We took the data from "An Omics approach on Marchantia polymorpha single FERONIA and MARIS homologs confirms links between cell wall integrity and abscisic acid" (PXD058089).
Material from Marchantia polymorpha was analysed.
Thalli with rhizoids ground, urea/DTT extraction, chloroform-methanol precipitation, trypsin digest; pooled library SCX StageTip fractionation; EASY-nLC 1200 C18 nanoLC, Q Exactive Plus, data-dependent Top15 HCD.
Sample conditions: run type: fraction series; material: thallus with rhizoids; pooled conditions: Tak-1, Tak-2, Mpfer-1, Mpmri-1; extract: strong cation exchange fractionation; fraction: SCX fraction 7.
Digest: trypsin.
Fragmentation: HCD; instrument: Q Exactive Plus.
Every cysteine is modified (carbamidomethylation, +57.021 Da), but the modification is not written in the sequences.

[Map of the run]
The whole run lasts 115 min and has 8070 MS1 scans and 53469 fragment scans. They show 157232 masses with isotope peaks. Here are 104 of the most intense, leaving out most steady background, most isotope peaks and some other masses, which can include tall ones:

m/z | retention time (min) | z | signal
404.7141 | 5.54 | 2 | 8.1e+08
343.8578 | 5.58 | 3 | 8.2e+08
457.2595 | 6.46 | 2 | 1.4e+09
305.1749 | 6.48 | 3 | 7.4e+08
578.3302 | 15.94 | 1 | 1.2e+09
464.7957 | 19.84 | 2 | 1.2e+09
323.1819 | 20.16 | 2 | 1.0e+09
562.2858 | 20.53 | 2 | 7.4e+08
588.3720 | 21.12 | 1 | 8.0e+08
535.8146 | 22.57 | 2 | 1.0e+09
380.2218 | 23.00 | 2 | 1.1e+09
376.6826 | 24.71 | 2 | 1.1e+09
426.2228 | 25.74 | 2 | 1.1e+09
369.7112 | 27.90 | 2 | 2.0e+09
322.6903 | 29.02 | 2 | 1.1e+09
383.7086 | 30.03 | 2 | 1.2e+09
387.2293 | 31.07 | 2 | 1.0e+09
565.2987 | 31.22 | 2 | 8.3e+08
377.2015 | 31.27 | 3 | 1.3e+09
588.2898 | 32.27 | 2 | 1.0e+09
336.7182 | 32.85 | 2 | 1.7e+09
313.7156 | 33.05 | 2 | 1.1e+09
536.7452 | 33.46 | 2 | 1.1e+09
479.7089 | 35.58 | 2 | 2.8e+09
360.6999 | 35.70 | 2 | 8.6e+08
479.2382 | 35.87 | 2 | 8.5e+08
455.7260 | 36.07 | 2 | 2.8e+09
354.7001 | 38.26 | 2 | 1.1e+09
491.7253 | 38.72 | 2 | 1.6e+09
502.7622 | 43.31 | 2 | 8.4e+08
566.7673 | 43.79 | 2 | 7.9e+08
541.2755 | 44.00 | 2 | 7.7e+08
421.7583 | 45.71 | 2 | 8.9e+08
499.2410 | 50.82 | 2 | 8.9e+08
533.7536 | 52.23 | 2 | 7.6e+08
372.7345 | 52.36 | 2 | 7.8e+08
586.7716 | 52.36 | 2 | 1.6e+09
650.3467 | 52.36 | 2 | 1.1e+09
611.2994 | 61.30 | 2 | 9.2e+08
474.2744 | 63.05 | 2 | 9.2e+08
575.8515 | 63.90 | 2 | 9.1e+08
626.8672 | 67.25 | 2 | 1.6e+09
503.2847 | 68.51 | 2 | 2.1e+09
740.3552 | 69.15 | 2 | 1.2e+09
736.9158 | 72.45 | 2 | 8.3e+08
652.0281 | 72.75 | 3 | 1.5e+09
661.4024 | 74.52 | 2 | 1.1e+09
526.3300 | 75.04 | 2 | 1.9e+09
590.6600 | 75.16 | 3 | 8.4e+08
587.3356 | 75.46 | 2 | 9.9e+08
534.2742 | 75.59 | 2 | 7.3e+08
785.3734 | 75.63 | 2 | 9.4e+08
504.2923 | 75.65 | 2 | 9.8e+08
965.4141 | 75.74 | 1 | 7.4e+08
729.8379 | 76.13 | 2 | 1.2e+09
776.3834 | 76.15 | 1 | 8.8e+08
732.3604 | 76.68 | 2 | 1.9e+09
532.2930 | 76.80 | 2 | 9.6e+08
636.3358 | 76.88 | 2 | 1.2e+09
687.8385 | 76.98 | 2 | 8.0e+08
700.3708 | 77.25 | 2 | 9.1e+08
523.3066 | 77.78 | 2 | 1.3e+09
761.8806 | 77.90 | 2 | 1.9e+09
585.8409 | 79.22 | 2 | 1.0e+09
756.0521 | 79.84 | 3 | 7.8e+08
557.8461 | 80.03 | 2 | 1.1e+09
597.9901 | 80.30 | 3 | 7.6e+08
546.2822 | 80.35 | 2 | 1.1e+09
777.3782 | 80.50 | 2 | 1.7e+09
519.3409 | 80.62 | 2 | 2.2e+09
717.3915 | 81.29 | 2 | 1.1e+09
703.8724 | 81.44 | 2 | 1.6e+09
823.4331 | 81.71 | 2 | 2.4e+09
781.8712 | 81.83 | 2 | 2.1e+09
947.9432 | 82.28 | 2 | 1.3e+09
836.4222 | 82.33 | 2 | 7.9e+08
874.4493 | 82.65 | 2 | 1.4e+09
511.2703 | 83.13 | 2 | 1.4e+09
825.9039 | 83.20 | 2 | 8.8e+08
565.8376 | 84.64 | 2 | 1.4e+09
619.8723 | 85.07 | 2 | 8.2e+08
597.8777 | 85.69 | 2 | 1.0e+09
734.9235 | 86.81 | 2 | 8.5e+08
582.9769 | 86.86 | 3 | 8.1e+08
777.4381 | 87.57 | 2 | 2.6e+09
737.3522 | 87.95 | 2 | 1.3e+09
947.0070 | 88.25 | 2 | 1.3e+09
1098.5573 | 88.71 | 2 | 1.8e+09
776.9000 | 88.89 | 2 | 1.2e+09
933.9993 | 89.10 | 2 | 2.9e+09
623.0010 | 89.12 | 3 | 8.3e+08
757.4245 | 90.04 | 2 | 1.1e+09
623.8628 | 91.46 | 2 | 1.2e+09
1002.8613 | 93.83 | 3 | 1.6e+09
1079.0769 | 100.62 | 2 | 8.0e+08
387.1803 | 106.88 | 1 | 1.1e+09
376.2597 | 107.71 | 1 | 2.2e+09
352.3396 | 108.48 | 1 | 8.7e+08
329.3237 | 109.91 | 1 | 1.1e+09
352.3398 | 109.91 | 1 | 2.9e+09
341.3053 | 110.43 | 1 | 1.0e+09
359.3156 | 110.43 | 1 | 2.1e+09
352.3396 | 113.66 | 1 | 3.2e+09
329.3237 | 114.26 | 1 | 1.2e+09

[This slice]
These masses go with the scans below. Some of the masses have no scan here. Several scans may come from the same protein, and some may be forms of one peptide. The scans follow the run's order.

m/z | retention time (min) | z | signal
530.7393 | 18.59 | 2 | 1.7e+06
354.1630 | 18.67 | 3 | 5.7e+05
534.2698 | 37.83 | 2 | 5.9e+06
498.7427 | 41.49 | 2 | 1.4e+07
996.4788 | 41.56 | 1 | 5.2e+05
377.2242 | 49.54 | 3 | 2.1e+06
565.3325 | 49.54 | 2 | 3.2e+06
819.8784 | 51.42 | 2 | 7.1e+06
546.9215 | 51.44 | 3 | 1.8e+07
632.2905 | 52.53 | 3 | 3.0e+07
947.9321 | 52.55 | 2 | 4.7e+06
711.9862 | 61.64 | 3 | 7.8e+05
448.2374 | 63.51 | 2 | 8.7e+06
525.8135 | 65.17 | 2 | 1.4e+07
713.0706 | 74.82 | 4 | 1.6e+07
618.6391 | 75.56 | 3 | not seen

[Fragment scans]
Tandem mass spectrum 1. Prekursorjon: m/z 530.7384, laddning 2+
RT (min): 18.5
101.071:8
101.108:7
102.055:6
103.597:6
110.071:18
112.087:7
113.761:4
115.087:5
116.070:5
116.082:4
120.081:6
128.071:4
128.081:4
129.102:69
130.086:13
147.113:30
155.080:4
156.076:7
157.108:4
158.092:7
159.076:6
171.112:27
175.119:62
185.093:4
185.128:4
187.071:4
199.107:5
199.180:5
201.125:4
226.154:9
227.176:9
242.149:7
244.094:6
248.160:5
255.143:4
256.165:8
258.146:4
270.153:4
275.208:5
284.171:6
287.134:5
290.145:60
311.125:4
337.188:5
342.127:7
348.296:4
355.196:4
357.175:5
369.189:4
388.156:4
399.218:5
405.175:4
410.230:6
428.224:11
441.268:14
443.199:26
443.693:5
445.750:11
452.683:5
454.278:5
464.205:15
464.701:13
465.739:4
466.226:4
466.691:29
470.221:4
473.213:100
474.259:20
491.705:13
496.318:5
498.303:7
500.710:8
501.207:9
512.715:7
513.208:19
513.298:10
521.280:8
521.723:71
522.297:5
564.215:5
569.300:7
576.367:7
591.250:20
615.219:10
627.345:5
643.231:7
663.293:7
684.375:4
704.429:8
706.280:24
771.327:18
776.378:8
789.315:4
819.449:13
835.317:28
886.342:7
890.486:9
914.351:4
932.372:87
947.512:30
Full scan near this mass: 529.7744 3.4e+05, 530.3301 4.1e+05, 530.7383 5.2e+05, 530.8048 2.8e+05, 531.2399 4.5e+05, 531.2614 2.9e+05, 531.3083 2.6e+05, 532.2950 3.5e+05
Shortlist: {"KPEDWDDR": "99%"}
Fragment assignments: 175.12 [y1], 290.15 [y2], 405.18 [y3], 591.25 [y4], 706.28 [y5], 835.32 [y6], 932.37 [y7], 466.69 [y7^2], 226.15 [b2], 355.20 [b3], 470.22 [b4], 771.33 [b6], 886.34 [b7], 157.11 [y1-H2O], 158.09 [y1-NH3], 914.35 [y7-H2O], 337.19 [b3-H2O], 101.11 [a1], 521.72 [parent-H2O^2], 342.13 [internal PED], 643.23 [internal PEDWD], 102.06 [Imm-E], 112.09 [Imm-R-NH3]

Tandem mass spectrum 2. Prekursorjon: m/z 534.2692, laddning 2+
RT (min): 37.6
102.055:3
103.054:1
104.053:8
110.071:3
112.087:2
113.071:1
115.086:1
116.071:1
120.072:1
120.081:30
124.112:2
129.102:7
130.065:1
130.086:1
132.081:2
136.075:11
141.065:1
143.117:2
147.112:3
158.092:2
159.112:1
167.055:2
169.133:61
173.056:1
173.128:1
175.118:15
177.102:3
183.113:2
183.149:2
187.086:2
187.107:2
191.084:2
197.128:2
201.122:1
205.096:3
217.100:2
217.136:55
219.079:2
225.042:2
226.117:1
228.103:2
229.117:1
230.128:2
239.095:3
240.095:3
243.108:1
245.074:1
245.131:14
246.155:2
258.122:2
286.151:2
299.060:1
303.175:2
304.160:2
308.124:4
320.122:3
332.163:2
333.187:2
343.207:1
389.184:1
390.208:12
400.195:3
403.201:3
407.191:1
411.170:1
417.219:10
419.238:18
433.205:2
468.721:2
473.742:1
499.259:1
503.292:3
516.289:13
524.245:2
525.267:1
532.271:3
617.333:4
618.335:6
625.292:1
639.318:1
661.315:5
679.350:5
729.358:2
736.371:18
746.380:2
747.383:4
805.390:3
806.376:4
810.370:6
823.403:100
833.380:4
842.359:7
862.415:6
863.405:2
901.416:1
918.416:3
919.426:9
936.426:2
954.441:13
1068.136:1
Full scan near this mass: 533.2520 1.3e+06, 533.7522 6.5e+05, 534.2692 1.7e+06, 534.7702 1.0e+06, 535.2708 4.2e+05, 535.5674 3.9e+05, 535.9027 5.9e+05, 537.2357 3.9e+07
Shortlist: {"LMSGYVNQR": "99%"}
Fragment assignments: 175.12 [y1], 303.18 [y2], 417.22 [y3], 516.29 [y4], 679.35 [y5], 736.37 [y6], 823.40 [y7], 954.44 [y8], 245.13 [b2], 332.16 [b3], 389.18 [b4], 158.09 [y1-NH3], 286.15 [y2-NH3], 400.20 [y3-NH3], 499.26 [y4-NH3], 805.39 [y7-H2O], 806.38 [y7-NH3], 403.20 [y7-H2O^2], 936.43 [y8-H2O], 468.72 [y8-H2O^2], 217.14 [a2], 525.27 [parent-H2O^2], 191.08 [internal MS-CO], 219.08 [internal MS], 243.11 [internal NQ], 308.12 [internal SGY], 407.19 [internal SGYV], 104.05 [Imm-M], 112.09 [Imm-R-NH3], 136.08 [Imm-Y]

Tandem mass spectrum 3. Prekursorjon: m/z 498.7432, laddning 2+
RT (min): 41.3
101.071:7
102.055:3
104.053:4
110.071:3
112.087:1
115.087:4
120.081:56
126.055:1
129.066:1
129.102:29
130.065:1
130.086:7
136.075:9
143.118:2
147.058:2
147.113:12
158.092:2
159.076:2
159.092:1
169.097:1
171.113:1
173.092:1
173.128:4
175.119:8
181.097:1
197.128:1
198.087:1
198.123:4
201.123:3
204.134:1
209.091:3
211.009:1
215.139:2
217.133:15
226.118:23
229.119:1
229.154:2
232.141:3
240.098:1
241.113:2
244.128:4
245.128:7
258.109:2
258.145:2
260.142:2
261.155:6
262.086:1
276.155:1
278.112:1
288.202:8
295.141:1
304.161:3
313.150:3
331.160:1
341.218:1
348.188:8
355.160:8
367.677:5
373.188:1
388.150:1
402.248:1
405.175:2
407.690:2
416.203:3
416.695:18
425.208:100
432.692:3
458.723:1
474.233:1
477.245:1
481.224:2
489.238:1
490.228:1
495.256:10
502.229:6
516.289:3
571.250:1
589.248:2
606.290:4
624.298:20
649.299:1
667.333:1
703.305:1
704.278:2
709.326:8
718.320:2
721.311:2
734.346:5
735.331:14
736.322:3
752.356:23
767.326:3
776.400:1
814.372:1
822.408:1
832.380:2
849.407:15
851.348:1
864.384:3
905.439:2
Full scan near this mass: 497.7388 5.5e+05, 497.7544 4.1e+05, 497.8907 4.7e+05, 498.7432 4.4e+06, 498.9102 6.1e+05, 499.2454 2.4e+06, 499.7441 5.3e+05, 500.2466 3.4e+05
Shortlist: {"FPQEFSNK": "99%"}
Fragment assignments: 147.11 [y1], 261.16 [y2], 348.19 [y3], 495.26 [y4], 624.30 [y5], 752.36 [y6], 849.41 [y7], 425.21 [y7^2], 245.13 [b2], 373.19 [b3], 502.23 [b4], 649.30 [b5], 736.32 [b6], 129.10 [y1-H2O], 130.09 [y1-NH3], 244.13 [y2-NH3], 331.16 [y3-NH3], 477.25 [y4-H2O], 606.29 [y5-H2O], 734.35 [y6-H2O], 735.33 [y6-NH3], 367.68 [y6-H2O^2], 832.38 [y7-NH3], 416.20 [y7-H2O^2], 416.70 [y7-NH3^2], 718.32 [b6-H2O], 217.13 [a2], 474.23 [a4], 490.23 [parent-NH3^2], 198.12 [internal PQ-CO], 226.12 [internal PQ], 240.10 [internal QE-H2O], 258.11 [internal QE], 355.16 [internal PQE], 405.18 [internal QEF], 703.31 [internal PQEFSN], 101.07 [Imm-Q], 102.06 [Imm-E], 120.08 [Imm-F]

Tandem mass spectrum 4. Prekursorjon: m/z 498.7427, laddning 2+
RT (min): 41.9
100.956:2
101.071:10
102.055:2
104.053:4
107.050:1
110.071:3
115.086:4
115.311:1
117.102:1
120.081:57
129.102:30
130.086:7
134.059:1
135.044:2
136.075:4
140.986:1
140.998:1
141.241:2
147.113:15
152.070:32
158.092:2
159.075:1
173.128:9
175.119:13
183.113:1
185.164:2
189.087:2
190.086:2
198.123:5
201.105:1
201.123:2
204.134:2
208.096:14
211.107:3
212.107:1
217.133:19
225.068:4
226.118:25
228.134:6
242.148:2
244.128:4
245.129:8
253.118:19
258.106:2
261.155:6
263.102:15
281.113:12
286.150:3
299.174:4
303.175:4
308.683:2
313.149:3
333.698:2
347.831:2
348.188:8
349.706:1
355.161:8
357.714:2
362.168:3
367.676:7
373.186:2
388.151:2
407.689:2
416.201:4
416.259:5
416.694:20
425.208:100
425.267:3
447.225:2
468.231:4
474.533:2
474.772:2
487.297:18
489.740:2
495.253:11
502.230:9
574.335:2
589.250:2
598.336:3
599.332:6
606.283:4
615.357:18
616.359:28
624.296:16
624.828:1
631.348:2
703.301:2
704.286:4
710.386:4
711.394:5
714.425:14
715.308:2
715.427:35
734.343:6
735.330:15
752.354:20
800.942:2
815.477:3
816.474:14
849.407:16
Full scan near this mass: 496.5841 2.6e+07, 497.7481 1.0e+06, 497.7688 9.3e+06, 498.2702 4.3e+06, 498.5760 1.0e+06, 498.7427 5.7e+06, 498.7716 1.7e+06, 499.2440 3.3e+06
Same precursor as scan 3. Recurring here: scan 3's y1, y2, y3, y4, y5, y6, y7 and y7^2.
Shortlist: {"FPQEFSNK": "99%"}
Fragment assignments: 147.11 [y1], 261.16 [y2], 348.19 [y3], 495.25 [y4], 624.30 [y5], 752.35 [y6], 849.41 [y7], 425.21 [y7^2], 245.13 [b2], 373.19 [b3], 502.23 [b4], 129.10 [y1-H2O], 130.09 [y1-NH3], 244.13 [y2-NH3], 606.28 [y5-H2O], 734.34 [y6-H2O], 735.33 [y6-NH3], 367.68 [y6-H2O^2], 416.20 [y7-H2O^2], 416.69 [y7-NH3^2], 217.13 [a2], 489.74 [parent-H2O^2], 198.12 [internal PQ-CO], 226.12 [internal PQ], 258.11 [internal QE], 355.16 [internal PQE], 703.30 [internal PQEFSN], 101.07 [Imm-Q], 102.06 [Imm-E], 120.08 [Imm-F]

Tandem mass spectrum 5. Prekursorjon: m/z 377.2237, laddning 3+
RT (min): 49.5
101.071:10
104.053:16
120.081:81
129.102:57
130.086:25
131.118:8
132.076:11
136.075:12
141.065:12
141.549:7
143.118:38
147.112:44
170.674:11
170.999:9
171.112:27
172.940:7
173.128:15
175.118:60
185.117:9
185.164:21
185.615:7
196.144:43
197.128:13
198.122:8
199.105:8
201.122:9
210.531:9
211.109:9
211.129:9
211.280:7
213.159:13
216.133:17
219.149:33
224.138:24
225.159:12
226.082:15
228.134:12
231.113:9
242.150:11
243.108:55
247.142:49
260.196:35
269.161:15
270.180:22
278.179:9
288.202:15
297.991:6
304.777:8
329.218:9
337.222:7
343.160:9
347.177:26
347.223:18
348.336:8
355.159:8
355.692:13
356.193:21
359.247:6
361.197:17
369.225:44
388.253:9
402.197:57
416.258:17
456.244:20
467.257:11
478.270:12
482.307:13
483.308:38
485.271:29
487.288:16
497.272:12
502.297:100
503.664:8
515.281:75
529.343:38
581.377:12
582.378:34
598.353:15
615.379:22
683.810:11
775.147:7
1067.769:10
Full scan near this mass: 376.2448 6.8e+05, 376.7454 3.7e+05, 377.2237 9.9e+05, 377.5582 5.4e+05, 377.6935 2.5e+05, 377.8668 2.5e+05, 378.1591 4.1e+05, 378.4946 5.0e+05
Shortlist: {"SKADLLNQLK": "99%"}
Fragment assignments: 147.11 [y1], 260.20 [y2], 388.25 [y3], 502.30 [y4], 615.38 [y5], 216.13 [b2], 402.20 [b4], 515.28 [b5], 129.10 [y1-H2O], 130.09 [y1-NH3], 485.27 [y4-NH3], 598.35 [y5-NH3], 198.12 [b2-H2O], 199.11 [b2-NH3], 269.16 [b3-H2O], 497.27 [b5-H2O], 487.29 [a5], 356.19 [internal LNQ], 456.24 [internal DLLN], 101.07 [Imm-Q]

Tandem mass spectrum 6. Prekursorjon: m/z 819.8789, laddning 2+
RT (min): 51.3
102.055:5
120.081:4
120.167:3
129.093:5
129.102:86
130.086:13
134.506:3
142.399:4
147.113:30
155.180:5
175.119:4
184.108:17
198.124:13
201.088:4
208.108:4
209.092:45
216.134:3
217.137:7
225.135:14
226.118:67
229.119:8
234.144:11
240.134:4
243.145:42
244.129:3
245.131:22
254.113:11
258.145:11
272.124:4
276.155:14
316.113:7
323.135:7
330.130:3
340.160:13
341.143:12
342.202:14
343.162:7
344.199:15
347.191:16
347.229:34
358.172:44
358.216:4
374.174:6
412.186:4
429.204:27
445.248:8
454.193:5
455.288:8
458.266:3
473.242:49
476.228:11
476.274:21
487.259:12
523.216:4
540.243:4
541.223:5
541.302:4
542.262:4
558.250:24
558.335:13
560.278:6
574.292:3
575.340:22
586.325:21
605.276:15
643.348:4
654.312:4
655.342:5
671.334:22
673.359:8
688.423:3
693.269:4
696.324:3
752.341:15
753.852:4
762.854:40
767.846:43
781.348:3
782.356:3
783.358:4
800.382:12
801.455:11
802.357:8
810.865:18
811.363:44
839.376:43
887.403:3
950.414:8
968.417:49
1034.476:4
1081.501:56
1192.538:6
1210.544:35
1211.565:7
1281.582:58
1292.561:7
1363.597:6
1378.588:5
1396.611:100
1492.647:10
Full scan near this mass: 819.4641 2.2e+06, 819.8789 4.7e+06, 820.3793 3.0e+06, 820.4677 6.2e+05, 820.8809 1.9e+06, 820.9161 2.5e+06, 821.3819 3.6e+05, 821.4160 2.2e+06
Shortlist: {"NKDAELESFEEAEK": "99%"}
Fragment assignments: 147.11 [y1], 276.16 [y2], 347.19 [y3], 605.28 [y5], 752.34 [y6], 839.38 [y7], 968.42 [y8], 1081.50 [y9], 1210.54 [y10], 1281.58 [y11], 1396.61 [y12], 762.85 [y13^2], 243.15 [b2], 358.17 [b3], 429.20 [b4], 558.25 [b5], 671.33 [b6], 800.38 [b7], 887.40 [b8], 1034.48 [b9], 1292.56 [b11], 1363.60 [b12], 1492.65 [b13], 129.10 [y1-H2O], 130.09 [y1-NH3], 258.15 [y2-H2O], 950.41 [y8-H2O], 1192.54 [y10-H2O], 1378.59 [y12-H2O], 753.85 [y13-H2O^2], 225.14 [b2-H2O], 226.12 [b2-NH3], 340.16 [b3-H2O], 341.14 [b3-NH3], 412.19 [b4-NH3], 540.24 [b5-H2O], 541.22 [b5-NH3], 654.31 [b6-NH3], 810.87 [parent-H2O^2], 811.36 [parent-NH3^2], 201.09 [internal AE], 216.13 [internal KD-CO], 244.13 [internal KD], 316.11 [internal DAE], 330.13 [internal EEA], 102.06 [Imm-E], 120.08 [Imm-F]

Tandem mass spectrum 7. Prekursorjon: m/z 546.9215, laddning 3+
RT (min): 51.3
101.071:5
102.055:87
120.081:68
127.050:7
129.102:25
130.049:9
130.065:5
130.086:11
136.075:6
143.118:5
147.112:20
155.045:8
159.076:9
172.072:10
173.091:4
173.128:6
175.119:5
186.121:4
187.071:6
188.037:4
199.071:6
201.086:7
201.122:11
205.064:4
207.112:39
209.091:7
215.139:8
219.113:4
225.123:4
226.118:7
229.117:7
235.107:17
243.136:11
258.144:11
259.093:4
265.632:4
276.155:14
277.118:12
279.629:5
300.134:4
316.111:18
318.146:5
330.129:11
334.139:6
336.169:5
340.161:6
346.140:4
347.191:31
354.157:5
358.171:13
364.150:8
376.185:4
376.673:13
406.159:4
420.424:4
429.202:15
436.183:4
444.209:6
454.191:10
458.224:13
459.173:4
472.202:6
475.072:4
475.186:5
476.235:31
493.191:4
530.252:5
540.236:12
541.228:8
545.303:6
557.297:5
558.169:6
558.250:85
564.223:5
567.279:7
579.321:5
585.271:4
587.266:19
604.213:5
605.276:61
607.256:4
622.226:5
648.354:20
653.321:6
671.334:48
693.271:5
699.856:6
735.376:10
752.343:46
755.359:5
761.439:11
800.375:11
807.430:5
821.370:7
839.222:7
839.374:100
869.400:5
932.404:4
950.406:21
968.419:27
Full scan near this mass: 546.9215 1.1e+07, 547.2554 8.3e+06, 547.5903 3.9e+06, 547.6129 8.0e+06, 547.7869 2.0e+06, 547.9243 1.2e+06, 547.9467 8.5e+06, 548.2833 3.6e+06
The same neutral mass as scan 6, at another charge and at about the same time. Recurring here: that scan's b7, y1, y2, y3, y5, y6, y7 and y8.
Shortlist: {"NKDAELESFEEAEK": "99%"}
Fragment assignments: 147.11 [y1], 276.16 [y2], 347.19 [y3], 476.24 [y4], 605.28 [y5], 752.34 [y6], 376.67 [y6^2], 839.37 [y7], 968.42 [y8], 358.17 [b3], 558.25 [b5], 279.63 [b5^2], 671.33 [b6], 336.17 [b6^2], 800.38 [b7], 444.21 [b8^2], 129.10 [y1-H2O], 130.09 [y1-NH3], 258.14 [y2-H2O], 458.22 [y4-H2O], 587.27 [y5-H2O], 821.37 [y7-H2O], 950.41 [y8-H2O], 226.12 [b2-NH3], 340.16 [b3-H2O], 540.24 [b5-H2O], 541.23 [b5-NH3], 653.32 [b6-H2O], 869.40 [b8-H2O], 530.25 [a5], 159.08 [internal DA-CO], 173.09 [internal AE-CO], 187.07 [internal DA], 201.09 [internal AE], 207.11 [internal SF-CO], 235.11 [internal SF], 259.09 [internal EE], 277.12 [internal FE], 316.11 [internal DAE], 330.13 [internal EEA], 346.14 [internal ESF-H2O], 364.15 [internal ESF], 406.16 [internal FEE], 459.17 [internal EEAE], 493.19 [internal ESFE], 102.06 [Imm-E], 120.08 [Imm-F]

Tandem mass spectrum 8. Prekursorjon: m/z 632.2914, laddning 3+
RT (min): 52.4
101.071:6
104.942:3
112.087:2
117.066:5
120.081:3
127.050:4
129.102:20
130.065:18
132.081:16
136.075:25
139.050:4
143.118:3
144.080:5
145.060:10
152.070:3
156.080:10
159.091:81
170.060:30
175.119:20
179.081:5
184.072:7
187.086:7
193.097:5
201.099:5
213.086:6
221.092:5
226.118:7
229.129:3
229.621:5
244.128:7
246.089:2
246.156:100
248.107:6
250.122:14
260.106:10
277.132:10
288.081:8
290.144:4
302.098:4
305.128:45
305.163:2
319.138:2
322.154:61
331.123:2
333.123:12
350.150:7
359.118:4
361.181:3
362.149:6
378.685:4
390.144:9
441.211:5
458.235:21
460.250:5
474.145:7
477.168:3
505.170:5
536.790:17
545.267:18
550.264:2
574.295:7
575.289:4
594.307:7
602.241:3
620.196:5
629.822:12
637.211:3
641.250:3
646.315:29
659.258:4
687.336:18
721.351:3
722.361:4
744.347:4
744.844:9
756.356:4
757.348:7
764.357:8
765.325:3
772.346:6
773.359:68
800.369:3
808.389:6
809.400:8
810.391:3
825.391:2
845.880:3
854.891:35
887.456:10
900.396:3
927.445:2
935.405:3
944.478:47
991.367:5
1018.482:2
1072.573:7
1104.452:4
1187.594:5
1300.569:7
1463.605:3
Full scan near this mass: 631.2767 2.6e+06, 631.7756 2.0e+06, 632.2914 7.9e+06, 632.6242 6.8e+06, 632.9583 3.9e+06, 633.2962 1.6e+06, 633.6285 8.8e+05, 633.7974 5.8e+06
Shortlist: {"WYGDDADKGIQTSPDAR": "99%"}
Fragment assignments: 175.12 [y1], 246.16 [y2], 361.18 [y3], 458.24 [y4], 229.62 [y4^2], 545.27 [y5], 646.32 [y6], 887.46 [y8], 944.48 [y9], 1072.57 [y10], 536.79 [y10^2], 1187.59 [y11], 594.31 [y11^2], 629.82 [y12^2], 687.34 [y13^2], 744.84 [y14^2], 773.36 [y15^2], 854.89 [y16^2], 350.15 [b2], 229.13 [y2-NH3], 441.21 [y4-NH3], 756.36 [y7-H2O], 757.35 [y7-NH3], 378.69 [y7-H2O^2], 927.45 [y9-NH3], 764.36 [y15-H2O^2], 845.88 [y16-H2O^2], 1104.45 [b10-NH3], 322.15 [a2], 193.10 [internal YG-CO], 213.09 [internal PD], 221.09 [internal YG], 244.13 [internal DK], 288.08 [internal GDD], 302.10 [internal DDA], 359.12 [internal GDDA], 101.07 [Imm-Q], 112.09 [Imm-R-NH3], 136.08 [Imm-Y], 159.09 [Imm-W]

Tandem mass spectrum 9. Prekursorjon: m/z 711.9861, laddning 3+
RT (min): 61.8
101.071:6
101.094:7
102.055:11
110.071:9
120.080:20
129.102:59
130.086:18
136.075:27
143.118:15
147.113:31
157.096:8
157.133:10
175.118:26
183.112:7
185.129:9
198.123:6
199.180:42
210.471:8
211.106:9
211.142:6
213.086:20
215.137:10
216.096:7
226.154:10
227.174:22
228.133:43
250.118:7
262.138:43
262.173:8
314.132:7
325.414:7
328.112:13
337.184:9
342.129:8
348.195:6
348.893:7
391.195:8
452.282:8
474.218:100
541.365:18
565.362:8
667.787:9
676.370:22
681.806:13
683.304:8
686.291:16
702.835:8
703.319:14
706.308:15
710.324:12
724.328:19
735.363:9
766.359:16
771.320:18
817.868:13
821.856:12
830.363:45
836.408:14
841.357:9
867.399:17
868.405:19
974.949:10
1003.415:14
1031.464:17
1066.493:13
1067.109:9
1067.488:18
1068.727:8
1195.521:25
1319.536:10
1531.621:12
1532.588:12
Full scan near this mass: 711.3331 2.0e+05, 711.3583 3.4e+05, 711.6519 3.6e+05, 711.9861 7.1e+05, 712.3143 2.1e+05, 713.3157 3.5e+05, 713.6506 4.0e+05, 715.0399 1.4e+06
Shortlist: {"KPEDWDDREYIPDPDDK picked at isotope +1": "90%"}
Fragment assignments: 147.11 [y1], 262.14 [y2], 474.22 [y4], 686.29 [y6], 681.81 [y11^2], 226.15 [b2], 771.32 [b6], 667.79 [b10^2], 724.33 [b11^2], 830.36 [b13^2], 129.10 [y1-H2O], 130.09 [y1-NH3], 391.20 [y7-H2O^2], 337.18 [b3-H2O], 821.86 [b13-NH3^2], 328.11 [internal DPD], 342.13 [internal PED], 102.06 [Imm-E], 136.08 [Imm-Y]

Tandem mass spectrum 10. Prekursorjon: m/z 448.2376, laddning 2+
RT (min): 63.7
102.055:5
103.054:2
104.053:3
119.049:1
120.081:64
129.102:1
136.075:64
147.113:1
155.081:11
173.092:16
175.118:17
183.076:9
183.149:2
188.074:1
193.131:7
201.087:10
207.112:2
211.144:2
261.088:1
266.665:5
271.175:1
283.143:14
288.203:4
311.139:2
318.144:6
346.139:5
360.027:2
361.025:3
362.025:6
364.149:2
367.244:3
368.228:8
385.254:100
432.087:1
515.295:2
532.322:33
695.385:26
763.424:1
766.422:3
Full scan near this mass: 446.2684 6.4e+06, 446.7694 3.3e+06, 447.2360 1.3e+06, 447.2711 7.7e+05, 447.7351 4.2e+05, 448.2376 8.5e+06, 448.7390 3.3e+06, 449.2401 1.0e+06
Shortlist: {"EAYFPLR": "99%"}
Fragment assignments: 175.12 [y1], 288.20 [y2], 385.25 [y3], 532.32 [y4], 266.67 [y4^2], 695.39 [y5], 766.42 [y6], 201.09 [b2], 364.15 [b3], 271.18 [y2-NH3], 367.24 [y3-H2O], 368.23 [y3-NH3], 515.30 [y4-NH3], 183.08 [b2-H2O], 346.14 [b3-H2O], 102.06 [a1], 173.09 [a2], 183.15 [internal PL-CO], 211.14 [internal PL], 283.14 [internal YF-CO], 311.14 [internal YF], 120.08 [Imm-F], 136.08 [Imm-Y]

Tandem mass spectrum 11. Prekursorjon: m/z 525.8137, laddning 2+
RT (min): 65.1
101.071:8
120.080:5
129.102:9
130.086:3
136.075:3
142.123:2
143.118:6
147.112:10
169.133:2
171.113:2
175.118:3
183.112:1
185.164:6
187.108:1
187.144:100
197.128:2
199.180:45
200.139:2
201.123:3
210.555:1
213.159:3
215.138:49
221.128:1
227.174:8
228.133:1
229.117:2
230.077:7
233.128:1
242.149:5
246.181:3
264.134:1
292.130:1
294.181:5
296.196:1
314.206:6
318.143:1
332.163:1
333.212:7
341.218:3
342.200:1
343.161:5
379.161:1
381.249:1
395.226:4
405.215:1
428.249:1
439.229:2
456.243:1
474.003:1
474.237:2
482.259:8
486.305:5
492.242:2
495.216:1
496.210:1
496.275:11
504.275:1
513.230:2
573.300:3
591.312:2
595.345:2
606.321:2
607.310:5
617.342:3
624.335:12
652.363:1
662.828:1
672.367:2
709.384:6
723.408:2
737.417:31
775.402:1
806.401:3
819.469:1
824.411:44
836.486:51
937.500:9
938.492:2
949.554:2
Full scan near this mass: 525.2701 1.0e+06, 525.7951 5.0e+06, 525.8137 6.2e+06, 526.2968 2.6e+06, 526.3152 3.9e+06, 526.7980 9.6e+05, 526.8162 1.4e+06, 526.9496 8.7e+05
Shortlist: {"TLVLQYSVK": "99%"}
Fragment assignments: 147.11 [y1], 246.18 [y2], 333.21 [y3], 496.28 [y4], 624.34 [y5], 737.42 [y6], 836.49 [y7], 215.14 [b2], 314.21 [b3], 129.10 [y1-H2O], 130.09 [y1-NH3], 606.32 [y5-H2O], 607.31 [y5-NH3], 197.13 [b2-H2O], 296.20 [b3-H2O], 187.14 [a2], 185.16 [internal LV-CO], 187.11 [internal SV], 213.16 [internal LV], 242.15 [internal LQ], 264.13 [internal QY-CO], 292.13 [internal QY], 341.22 [internal VLQ], 379.16 [internal QYS], 405.22 [internal LQY], 492.24 [internal LQYS], 101.07 [Imm-Q], 136.08 [Imm-Y]

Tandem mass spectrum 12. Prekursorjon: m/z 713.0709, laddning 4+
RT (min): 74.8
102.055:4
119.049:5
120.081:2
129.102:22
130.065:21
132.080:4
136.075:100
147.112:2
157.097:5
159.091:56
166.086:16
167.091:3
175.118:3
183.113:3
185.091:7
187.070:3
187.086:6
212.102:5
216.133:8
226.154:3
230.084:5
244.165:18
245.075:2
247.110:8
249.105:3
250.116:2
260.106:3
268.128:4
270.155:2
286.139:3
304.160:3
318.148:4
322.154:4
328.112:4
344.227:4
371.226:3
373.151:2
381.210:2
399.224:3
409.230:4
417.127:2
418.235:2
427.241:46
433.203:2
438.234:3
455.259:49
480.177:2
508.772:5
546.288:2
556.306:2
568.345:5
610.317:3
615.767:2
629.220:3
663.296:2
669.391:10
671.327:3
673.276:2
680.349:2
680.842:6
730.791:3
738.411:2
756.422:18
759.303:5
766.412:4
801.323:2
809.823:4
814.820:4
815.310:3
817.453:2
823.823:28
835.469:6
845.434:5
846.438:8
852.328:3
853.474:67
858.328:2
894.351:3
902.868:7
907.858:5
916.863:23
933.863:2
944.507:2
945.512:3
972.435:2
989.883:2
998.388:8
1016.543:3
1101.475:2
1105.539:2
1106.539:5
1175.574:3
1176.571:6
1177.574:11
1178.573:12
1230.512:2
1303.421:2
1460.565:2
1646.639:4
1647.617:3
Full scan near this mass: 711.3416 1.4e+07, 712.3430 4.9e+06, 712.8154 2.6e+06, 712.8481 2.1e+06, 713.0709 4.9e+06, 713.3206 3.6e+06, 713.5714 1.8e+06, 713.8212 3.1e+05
Shortlist: {"SKKPDDWDEEDDGEWYPSTIPNPK picked at isotope +1": "99%"}
Fragment assignments: 147.11 [y1], 244.17 [y2], 455.26 [y4], 568.35 [y5], 669.39 [y6], 756.42 [y7], 853.47 [y8], 427.24 [y8^2], 1016.54 [y9], 508.77 [y9^2], 216.13 [b2], 344.23 [b3], 556.31 [b5], 671.33 [b6], 972.44 [b8], 1101.48 [b9], 1230.51 [b10], 615.77 [b10^2], 673.28 [b11^2], 1460.57 [b12], 730.79 [b12^2], 759.30 [b13^2], 1646.64 [b14], 823.82 [b14^2], 916.86 [b15^2], 998.39 [b16^2], 129.10 [y1-H2O], 226.15 [y2-H2O], 438.23 [y4-NH3], 738.41 [y7-H2O], 835.47 [y8-H2O], 418.24 [y8-H2O^2], 814.82 [b14-H2O^2], 815.31 [b14-NH3^2], 907.86 [b15-H2O^2], 989.88 [b16-NH3^2], 157.10 [internal PS-CO], 185.09 [internal PS], 187.07 [internal GE], 212.10 [internal PN], 245.08 [internal DE], 268.13 [internal PST-H2O], 286.14 [internal PST], 328.11 [internal PDD], 373.15 [internal GEW], 399.22 [internal PSTI], 610.32 [internal PSTIPN], 629.22 [internal PDDWD], 102.06 [Imm-E], 136.08 [Imm-Y], 159.09 [Imm-W]

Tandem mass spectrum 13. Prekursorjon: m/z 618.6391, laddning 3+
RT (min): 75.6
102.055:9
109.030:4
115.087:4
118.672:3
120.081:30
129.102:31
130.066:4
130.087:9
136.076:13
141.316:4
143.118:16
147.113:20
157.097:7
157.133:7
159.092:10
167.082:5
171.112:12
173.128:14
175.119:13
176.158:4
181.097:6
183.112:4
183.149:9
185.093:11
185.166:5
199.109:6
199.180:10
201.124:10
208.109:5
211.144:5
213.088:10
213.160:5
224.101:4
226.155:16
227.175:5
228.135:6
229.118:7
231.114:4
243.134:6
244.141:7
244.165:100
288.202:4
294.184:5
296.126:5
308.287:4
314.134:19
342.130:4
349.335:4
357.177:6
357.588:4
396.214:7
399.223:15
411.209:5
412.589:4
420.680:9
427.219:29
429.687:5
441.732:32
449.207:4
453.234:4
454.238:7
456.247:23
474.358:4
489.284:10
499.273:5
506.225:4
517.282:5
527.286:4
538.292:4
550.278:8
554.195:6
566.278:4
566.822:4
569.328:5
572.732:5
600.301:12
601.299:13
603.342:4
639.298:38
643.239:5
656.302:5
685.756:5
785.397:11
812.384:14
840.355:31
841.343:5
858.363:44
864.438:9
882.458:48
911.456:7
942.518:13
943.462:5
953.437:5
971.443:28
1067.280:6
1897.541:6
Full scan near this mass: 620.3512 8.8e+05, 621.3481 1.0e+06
Shortlist: {"KPEDWDSIPSEIPDPK picked at isotope +1": "99%"}
Fragment assignments: 147.11 [y1], 244.17 [y2], 456.25 [y4], 569.33 [y5], 785.40 [y7], 882.46 [y8], 441.73 [y8^2], 226.16 [b2], 656.30 [b5], 858.36 [b7], 429.69 [b7^2], 971.44 [b8], 129.10 [y1-H2O], 130.09 [y1-NH3], 864.44 [y8-H2O], 840.36 [b7-H2O], 841.34 [b7-NH3], 420.68 [b7-H2O^2], 953.44 [b8-H2O], 296.13 [internal PSE-H2O], 314.13 [internal PSE], 342.13 [internal PED], 427.22 [internal IPSE], 639.30 [internal PSEIPD], 643.24 [internal PEDWD], 102.06 [Imm-E], 159.09 [Imm-W]

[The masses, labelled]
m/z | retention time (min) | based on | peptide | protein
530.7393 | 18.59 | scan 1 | KPEDWDDR | Calreticulin (A0A176VM46)
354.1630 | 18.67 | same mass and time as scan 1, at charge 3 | KPEDWDDR | Calreticulin (A0A176VM46)
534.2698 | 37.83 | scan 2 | LMSGYVNQR | Calreticulin (A0A176VM46)
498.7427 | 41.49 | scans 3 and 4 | FPQEFSNK | Calreticulin (A0A176VM46)
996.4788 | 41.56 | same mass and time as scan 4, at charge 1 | FPQEFSNK | Calreticulin (A0A176VM46)
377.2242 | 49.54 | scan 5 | SKADLLNQLK | 60S ribosomal protein L35 (A0A176WJX3)
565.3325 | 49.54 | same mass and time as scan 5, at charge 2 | SKADLLNQLK | 60S ribosomal protein L35 (A0A176WJX3)
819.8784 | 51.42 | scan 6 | NKDAELESFEEAEK | Calreticulin (A0A176VM46)
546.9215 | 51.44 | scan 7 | NKDAELESFEEAEK | Calreticulin (A0A176VM46)
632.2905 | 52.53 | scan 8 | WYGDDADKGIQTSPDAR | Calreticulin (A0A176VM46)
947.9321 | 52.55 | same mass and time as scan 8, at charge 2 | WYGDDADKGIQTSPDAR | Calreticulin (A0A176VM46)
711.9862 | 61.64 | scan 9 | KPEDWDDREYIPDPDDK picked at isotope +1 | Calreticulin (A0A176VM46)
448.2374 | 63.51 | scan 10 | EAYFPLR | 60S ribosomal protein L35 (A0A176WJX3)
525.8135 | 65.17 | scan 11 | TLVLQYSVK | Calreticulin (A0A176VM46)
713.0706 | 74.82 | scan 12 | SKKPDDWDEEDDGEWYPSTIPNPK picked at isotope +1 | Calreticulin (A0A176VM46)
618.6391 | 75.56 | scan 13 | KPEDWDSIPSEIPDPK picked at isotope +1 | Calreticulin (A0A176VM46)

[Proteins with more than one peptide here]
- Scans 1, 2, 3, 4, 6, 7, 8, 9, 11, 12 and 13: 9 peptides of Calreticulin (AXG93_2024s1070, A0A176VM46). These scans cover residues 117-133, 141-148, 151-159, 173-181, 276-332 and 412-425 of its 513 residues.
- Scans 5 and 10: 2 peptides of 60S ribosomal protein L35 (AXG93_4123s1140, A0A176WJX3). These scans cover residues 13-22 and 111-117 of its 123 residues.